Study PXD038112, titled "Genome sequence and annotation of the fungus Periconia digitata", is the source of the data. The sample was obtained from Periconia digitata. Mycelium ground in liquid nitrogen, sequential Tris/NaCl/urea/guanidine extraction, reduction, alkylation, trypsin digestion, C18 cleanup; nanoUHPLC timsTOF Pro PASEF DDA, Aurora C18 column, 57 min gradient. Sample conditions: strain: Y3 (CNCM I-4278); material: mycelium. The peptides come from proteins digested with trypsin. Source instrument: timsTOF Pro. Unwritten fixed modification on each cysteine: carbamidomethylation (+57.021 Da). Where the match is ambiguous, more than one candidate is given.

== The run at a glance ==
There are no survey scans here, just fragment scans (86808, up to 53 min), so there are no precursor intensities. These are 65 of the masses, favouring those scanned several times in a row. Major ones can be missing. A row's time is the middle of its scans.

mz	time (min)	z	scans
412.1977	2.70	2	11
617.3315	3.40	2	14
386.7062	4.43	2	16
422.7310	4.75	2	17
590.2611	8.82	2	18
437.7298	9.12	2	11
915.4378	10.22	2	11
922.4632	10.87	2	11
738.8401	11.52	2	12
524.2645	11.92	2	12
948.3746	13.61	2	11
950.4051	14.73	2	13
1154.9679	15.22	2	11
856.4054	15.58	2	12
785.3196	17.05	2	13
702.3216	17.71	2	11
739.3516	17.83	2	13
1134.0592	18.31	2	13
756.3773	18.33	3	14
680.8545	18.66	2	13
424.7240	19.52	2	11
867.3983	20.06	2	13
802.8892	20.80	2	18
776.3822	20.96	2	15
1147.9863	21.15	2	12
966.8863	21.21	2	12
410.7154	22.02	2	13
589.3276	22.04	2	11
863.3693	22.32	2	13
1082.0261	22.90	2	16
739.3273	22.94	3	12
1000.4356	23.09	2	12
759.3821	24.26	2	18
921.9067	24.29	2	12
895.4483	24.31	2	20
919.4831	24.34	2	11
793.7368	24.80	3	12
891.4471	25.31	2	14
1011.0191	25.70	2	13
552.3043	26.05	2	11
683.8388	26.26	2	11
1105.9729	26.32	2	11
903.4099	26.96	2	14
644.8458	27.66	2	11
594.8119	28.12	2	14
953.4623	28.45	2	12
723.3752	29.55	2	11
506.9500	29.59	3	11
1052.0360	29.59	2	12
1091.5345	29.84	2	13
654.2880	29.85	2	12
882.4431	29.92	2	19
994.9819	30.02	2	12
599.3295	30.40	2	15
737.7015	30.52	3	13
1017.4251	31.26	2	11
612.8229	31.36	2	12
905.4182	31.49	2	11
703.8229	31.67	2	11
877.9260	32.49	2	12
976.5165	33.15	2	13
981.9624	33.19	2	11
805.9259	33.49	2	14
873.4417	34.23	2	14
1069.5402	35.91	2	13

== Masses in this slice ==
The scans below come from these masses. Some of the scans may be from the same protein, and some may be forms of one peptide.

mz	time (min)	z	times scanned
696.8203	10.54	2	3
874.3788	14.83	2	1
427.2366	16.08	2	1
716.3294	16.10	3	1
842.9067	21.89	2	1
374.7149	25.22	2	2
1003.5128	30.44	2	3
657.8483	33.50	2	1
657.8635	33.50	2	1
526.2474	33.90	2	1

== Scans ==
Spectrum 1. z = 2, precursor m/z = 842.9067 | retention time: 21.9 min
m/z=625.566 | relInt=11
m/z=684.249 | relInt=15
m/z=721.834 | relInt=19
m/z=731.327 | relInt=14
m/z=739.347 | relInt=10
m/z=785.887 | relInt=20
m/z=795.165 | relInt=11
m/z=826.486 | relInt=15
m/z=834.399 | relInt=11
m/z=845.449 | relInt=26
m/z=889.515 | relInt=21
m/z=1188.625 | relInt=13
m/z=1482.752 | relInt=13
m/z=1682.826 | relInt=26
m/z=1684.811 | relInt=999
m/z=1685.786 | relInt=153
Hits: {"DSSAHGELSSAAAAAALR": "low"}
Peak identities:
mz,ion
684.25,b7
834.40,parent-17^2
1482.75,y16

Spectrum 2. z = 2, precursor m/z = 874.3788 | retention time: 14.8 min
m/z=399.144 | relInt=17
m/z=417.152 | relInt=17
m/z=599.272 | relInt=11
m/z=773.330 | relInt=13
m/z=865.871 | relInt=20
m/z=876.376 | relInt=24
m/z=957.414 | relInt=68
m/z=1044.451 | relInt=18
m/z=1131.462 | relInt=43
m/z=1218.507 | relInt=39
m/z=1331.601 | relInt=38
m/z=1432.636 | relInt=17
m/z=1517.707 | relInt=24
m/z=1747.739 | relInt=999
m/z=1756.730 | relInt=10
Hits: {"DDSVISSSPSNDTHMR": "high"}
Peak identities:
mz,ion
399.14,b4-18
599.27,b6-18
773.33,y6
865.87,parent-17^2
957.41,y8
1044.45,y9
1218.51,y11
1331.60,y12
1517.71,y14
1747.74,parent

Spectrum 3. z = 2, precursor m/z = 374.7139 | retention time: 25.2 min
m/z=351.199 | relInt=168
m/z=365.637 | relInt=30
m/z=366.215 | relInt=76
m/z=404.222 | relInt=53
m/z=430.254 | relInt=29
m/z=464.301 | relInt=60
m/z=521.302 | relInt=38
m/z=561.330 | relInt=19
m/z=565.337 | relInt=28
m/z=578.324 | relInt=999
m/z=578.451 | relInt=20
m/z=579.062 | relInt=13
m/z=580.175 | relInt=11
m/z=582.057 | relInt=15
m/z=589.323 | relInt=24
Hits: {"GIGGLFGK": "moderate"}
Peak identities:
mz,ion
351.20,y3
366.22,parent-17^2
521.30,y5
578.32,y6

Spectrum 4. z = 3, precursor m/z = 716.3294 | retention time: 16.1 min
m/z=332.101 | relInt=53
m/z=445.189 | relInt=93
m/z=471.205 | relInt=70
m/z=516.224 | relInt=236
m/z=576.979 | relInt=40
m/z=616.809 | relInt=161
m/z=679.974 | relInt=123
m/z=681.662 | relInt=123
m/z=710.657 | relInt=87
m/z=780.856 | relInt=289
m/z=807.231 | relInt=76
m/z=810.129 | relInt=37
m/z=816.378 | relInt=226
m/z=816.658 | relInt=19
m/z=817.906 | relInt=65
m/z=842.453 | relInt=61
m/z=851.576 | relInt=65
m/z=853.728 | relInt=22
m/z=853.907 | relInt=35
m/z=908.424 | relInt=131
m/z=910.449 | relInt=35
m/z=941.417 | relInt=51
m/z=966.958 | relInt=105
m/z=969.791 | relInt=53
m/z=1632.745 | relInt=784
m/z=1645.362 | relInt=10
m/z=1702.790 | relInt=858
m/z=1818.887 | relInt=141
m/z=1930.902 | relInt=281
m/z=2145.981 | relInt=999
Hits: {"SEDLAAESDVRPAEEANTSR": "low"}
Peak identities:
mz,ion
332.10,b3
445.19,b4
516.22,b5
710.66,parent-17^3
780.86,y14^2
816.38,y15^2
908.42,y17^2
1702.79,y16
1930.90,y18

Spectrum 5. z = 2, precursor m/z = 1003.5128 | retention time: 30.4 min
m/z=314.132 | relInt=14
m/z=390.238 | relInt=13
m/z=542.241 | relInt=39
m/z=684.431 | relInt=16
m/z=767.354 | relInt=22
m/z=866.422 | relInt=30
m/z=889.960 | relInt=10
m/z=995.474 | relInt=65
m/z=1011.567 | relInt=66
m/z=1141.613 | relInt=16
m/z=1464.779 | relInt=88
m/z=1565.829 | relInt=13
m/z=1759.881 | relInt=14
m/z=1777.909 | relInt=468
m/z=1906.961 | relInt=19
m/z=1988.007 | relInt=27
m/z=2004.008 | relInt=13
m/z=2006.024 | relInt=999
Hits: {"VEPDTPQVEPETPVVELK": "high"}
Peak identities:
mz,ion
314.13,int PDT
542.24,b5
684.43,y6
767.35,b7
866.42,b8
995.47,b9
1011.57,y9
1464.78,y13
1565.83,y14
1759.88,y16-18
1777.91,y16
1906.96,y17
2006.02,parent

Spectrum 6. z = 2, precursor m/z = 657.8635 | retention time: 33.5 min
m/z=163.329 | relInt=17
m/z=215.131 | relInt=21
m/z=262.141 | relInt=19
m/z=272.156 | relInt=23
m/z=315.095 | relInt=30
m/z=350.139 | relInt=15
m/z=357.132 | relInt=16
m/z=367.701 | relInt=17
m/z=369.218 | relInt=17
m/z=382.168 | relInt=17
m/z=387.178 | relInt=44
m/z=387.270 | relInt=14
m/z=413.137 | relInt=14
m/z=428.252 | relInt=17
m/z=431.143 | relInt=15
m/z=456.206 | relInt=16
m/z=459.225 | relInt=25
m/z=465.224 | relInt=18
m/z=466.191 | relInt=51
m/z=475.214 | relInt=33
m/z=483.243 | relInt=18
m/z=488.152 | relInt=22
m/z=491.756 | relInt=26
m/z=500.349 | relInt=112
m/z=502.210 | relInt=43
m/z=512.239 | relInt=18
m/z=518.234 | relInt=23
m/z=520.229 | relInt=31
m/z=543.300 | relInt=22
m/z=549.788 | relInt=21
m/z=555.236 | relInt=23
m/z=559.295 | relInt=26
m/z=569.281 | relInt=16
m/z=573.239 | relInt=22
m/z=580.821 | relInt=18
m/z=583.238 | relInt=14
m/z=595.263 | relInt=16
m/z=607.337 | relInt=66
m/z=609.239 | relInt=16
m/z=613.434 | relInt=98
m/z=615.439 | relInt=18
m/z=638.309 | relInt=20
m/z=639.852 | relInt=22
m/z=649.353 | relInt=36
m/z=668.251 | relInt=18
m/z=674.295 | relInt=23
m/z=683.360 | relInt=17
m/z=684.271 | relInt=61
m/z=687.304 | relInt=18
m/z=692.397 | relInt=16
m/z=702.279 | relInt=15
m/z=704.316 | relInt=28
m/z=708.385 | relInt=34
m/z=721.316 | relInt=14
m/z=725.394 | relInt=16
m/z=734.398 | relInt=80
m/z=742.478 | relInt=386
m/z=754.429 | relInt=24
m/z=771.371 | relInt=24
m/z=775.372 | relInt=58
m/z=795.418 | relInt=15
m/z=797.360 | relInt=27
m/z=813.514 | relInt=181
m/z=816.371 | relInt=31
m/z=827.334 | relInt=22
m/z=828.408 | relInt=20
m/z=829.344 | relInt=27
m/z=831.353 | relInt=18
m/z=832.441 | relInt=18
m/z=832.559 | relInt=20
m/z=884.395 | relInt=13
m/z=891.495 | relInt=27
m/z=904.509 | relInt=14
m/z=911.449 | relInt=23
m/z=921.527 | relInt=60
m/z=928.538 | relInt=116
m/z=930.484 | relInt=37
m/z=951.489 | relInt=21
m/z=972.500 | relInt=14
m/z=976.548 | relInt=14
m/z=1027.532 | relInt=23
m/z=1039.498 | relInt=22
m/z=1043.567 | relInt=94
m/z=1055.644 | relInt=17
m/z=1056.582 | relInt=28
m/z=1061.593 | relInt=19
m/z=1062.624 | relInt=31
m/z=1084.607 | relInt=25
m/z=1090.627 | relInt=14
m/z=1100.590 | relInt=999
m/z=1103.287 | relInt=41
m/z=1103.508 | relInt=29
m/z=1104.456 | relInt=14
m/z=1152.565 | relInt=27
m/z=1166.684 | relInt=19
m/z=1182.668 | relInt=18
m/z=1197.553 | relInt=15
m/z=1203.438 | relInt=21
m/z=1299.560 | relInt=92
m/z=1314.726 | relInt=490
Hits: {"TLGDDAEIIVLR": "very high"}
Peak identities:
mz,ion
272.16,b3
387.18,b4
387.27,y3
500.35,y4
502.21,b5
555.24,b6-18
573.24,b6
607.34,y11^2
613.43,y5
649.35,parent-17^2
674.30,a7
684.27,b7-18
702.28,b7
742.48,y6
797.36,b8-18
813.51,y7
928.54,y8
1027.53,b10
1043.57,y9
1100.59,y10

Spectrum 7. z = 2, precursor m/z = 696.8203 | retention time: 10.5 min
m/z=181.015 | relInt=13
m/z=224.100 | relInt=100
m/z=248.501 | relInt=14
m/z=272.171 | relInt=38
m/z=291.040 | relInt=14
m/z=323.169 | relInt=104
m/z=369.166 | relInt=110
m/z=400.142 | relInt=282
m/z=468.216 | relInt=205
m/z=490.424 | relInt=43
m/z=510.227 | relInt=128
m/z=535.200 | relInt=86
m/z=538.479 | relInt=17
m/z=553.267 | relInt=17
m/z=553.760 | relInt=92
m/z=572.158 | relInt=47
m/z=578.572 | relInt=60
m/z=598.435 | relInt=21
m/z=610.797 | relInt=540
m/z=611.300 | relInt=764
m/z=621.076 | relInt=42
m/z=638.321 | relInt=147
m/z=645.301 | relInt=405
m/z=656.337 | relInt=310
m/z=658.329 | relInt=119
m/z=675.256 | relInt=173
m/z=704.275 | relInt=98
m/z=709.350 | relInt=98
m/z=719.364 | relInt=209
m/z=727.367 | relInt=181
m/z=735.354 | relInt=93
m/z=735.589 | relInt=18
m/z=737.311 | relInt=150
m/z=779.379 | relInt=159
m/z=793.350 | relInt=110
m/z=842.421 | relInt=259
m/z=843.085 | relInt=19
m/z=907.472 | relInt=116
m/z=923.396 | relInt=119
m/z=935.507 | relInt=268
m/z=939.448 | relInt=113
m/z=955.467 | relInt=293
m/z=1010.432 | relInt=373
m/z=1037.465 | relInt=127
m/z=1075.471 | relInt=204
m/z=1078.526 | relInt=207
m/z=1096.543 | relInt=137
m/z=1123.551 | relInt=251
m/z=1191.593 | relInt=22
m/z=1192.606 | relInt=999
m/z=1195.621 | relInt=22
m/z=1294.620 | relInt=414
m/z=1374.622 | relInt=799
Hits: {"DGPPANNAPASEPR": "high"}
Peak identities:
mz,ion
272.17,y2
323.17,int GPPA
468.22,int PANNA
553.27,y11-18^2
553.76,y11-17^2
610.80,y12^2
611.30,y12^2 iso1
638.32,y6-18
656.34,y6
709.35,y7-18
727.37,y7
737.31,b8
955.47,y9
1123.55,y11

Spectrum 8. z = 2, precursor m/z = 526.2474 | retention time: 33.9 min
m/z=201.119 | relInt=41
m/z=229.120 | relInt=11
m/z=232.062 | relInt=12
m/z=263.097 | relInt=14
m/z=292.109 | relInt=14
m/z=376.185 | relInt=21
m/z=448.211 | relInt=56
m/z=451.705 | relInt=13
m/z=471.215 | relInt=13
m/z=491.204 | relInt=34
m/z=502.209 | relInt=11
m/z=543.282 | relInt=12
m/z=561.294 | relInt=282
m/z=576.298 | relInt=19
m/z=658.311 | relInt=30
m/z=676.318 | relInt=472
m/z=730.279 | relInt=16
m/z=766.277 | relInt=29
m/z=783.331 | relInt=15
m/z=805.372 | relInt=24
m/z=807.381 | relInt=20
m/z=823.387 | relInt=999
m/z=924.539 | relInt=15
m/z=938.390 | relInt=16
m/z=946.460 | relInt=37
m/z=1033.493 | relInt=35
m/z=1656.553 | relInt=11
Hits: {"DIFDLTDGR": "very high"}
Peak identities:
mz,ion
201.12,a2
229.12,b2
376.19,b3
448.21,y4
491.20,b4
543.28,y5-18
561.29,y5
658.31,y6-18
676.32,y6
805.37,y7-18
823.39,y7

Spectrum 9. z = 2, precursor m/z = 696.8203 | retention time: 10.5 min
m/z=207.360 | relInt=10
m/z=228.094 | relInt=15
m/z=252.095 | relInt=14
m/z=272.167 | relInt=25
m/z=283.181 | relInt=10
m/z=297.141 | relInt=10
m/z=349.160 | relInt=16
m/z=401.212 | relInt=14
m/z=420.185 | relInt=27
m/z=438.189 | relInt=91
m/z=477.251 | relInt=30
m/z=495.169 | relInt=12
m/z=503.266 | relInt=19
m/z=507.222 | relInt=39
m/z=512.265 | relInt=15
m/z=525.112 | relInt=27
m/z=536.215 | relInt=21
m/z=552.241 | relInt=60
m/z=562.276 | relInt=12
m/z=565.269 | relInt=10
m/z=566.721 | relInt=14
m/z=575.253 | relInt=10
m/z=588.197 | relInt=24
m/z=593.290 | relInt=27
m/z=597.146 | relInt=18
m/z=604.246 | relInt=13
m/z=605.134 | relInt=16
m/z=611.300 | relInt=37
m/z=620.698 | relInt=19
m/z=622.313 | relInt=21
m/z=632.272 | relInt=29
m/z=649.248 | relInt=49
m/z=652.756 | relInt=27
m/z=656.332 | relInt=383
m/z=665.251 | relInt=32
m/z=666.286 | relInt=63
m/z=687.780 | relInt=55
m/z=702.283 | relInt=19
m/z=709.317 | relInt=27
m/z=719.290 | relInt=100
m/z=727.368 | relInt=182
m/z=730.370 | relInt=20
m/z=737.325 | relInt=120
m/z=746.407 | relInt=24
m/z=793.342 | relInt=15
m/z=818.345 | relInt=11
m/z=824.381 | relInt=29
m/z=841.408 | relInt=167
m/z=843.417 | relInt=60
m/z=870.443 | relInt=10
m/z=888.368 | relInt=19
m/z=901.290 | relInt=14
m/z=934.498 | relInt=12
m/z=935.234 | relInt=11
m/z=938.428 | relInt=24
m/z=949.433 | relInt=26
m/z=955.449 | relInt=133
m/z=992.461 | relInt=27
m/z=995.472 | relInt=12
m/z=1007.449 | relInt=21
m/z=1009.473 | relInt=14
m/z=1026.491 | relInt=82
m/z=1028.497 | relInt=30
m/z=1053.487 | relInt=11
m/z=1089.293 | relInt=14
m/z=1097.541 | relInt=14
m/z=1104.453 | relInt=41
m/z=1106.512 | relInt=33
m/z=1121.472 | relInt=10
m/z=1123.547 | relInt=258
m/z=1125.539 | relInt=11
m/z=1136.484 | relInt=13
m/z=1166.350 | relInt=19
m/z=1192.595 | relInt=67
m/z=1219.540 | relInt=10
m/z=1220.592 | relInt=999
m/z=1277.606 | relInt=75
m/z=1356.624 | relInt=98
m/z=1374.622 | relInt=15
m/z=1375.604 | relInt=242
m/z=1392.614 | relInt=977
Same precursor as scan 7 and at about the same time. The peaks in common include scan 7's b8, y2, y6, y7, y9 and y11.
Hits: {"DGPPANNAPASEPR": "very high"}
Peak identities:
mz,ion
252.10,b3-18
272.17,y2
401.21,y3
420.19,b5-18
438.19,b5
552.24,b6
562.28,y11^2
565.27,int PPANNA
649.25,b7-17
656.33,y6
666.29,b7
709.32,a8
727.37,y7
737.33,b8
824.38,y8-17
841.41,y8
888.37,b10-17
938.43,y9-17
955.45,y9
992.46,b11
1009.47,y10-17
1026.49,y10
1104.45,b12-17
1106.51,y11-17
1121.47,b12
1123.55,y11
1220.59,y12
1277.61,y13

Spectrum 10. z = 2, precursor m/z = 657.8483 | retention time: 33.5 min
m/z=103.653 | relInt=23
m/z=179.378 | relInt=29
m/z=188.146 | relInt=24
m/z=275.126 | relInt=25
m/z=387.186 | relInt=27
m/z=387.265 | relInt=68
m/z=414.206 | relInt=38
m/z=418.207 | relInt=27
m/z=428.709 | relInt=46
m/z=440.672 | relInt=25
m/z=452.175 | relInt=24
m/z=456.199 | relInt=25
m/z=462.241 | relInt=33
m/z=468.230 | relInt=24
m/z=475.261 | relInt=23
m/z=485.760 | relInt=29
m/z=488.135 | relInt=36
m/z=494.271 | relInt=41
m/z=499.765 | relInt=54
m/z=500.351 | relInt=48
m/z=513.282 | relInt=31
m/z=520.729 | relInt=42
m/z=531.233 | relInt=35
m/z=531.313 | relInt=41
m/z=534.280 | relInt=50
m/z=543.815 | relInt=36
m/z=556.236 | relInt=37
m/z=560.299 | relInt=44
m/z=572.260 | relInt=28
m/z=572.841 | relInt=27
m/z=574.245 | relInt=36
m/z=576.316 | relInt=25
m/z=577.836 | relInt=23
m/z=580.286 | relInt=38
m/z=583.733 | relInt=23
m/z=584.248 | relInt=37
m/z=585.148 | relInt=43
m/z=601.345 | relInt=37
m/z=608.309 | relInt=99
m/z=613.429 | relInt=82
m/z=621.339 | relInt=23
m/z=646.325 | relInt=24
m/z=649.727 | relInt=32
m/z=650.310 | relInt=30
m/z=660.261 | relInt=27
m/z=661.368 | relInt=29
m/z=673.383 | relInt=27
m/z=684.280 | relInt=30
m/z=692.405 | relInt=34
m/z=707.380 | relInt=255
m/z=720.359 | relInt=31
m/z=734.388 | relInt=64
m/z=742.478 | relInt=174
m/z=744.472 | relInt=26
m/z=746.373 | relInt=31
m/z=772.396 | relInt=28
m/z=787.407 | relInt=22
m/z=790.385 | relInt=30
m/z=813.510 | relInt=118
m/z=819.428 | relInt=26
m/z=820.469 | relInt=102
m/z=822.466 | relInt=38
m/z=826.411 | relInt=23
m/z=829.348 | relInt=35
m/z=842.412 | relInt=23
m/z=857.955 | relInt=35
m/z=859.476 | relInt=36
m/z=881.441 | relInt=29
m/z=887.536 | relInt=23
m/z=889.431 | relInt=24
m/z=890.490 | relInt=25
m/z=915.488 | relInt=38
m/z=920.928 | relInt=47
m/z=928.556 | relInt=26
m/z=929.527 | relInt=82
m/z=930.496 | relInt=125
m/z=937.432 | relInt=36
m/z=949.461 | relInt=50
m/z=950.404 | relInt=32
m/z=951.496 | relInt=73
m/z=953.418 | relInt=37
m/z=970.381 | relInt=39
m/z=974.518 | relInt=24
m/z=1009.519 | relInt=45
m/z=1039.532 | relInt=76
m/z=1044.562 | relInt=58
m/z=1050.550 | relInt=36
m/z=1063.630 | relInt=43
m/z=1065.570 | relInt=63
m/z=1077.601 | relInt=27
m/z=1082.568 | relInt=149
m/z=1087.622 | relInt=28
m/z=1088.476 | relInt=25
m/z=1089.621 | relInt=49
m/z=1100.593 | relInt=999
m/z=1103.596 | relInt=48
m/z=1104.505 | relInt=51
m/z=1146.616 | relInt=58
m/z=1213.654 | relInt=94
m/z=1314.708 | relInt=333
Same precursor as scan 6 and at about the same time. Recurring here: scan 6's b4, y3, y4, y5, y6, y7, y8 and y10.
Hits: {"TLGDDAEIIVLR": "high"}
Peak identities:
mz,ion
387.19,b4
387.27,y3
500.35,y4
513.28,y9-18^2
613.43,y5
684.28,b7-18
742.48,y6
813.51,y7
928.56,y8
1009.52,b10-18
1082.57,y10-18
1100.59,y10
1213.65,y11
1314.71,parent

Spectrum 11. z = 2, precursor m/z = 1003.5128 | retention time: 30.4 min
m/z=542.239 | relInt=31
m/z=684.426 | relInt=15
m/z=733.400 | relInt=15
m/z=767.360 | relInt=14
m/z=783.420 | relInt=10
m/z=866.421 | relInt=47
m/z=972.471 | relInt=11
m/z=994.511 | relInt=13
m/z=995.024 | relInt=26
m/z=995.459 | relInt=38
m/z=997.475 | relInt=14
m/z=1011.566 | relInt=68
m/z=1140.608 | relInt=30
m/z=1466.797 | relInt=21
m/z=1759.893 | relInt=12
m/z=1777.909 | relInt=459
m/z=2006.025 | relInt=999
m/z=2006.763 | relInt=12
The same precursor as scan 5 and at about the same time. Recurring here: scan 5's b5, b7, b8, b9, y6, y9 and y16.
Hits: {"VEPDTPQVEPETPVVELK": "high"}
Peak identities:
mz,ion
542.24,b5
684.43,y6
767.36,b7
783.42,y14^2
866.42,b8
994.51,parent-18^2
995.46,b9
1011.57,y9
1140.61,y10
1759.89,y16-18
1777.91,y16
2006.03,parent

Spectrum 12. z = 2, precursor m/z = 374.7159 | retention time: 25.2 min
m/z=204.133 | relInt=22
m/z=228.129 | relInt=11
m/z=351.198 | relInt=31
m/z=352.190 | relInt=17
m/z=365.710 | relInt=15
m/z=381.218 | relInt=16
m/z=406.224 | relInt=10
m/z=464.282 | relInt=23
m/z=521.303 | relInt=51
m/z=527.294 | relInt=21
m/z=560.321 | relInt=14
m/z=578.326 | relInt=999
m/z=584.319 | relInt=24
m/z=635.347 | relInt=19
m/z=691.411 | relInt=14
Hits: {"GIGGLFGK": "very high"}
Peak identities:
mz,ion
204.13,y2
228.13,b3
351.20,y3
365.71,parent-18^2
464.28,y4
521.30,y5
527.29,b6-18
578.33,y6
584.32,b7-18
691.41,y7

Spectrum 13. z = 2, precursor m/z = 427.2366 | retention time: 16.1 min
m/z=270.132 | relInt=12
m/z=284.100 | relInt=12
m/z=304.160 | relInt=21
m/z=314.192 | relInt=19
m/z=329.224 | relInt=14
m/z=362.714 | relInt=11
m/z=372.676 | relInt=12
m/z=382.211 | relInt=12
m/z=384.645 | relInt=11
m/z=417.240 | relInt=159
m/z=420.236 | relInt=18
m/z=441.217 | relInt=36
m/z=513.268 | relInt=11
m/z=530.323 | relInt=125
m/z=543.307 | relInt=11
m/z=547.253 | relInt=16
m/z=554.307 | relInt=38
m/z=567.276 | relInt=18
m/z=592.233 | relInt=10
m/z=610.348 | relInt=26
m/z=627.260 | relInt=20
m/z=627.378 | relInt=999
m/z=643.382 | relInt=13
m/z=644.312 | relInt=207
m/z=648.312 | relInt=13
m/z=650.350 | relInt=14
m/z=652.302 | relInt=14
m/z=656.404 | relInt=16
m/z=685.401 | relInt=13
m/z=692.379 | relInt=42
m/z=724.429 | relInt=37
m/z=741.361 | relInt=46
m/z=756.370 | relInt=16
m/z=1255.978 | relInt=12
Hits: {"EPPILER": "high"}
Peak identities:
mz,ion
304.16,y2
314.19,y5^2
362.71,y6^2
417.24,y3
530.32,y4
610.35,y5-17
627.38,y5
724.43,y6

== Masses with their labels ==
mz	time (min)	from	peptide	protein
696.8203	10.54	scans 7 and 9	DGPPANNAPASEPR	Uncharacterized protein (A0A9W4XQP3)
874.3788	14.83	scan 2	DDSVISSSPSNDTHMR	Uncharacterized protein (A0A9W4XQP3)
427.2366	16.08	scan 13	EPPILER	Uncharacterized protein (A0A9W4XQP3)
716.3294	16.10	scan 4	SEDLAAESDVRPAEEANTSR (uncertain)	Uncharacterized protein (A0A9W4XQP3), if the peptide is right
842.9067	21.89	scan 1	DSSAHGELSSAAAAAALR (uncertain)	Uncharacterized protein (A0A9W4XQP3), if the peptide is right
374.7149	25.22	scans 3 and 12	GIGGLFGK	Uncharacterized protein (A0A9W4URC4)
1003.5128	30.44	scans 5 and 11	VEPDTPQVEPETPVVELK	Uncharacterized protein (A0A9W4XQP3)
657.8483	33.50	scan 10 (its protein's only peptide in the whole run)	TLGDDAEIIVLR	Uncharacterized protein (A0A9W4UBC3) (rests on one peptide)
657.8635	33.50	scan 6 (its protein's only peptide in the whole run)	TLGDDAEIIVLR	Uncharacterized protein (A0A9W4UBC3) (rests on one peptide)
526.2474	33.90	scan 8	DIFDLTDGR	Uncharacterized protein (A0A9W4URC4)

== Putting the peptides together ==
- Scans 2, 5, 7, 9, 11 and 13: 4 peptides of Uncharacterized protein (PDIGIT_LOCUS13944, A0A9W4XQP3). These scans cover residues 433-439, 758-775, 1019-1032 and 1039-1054 of its 1541 residues. Scans 1 and 4 may belong here too.
- Scans 8 and 12: 2 peptides of Uncharacterized protein (PDIGIT_LOCUS13859, A0A9W4URC4). These scans cover residues 122-130 and 270-277 of its 600 residues. Scan 3 may belong here too.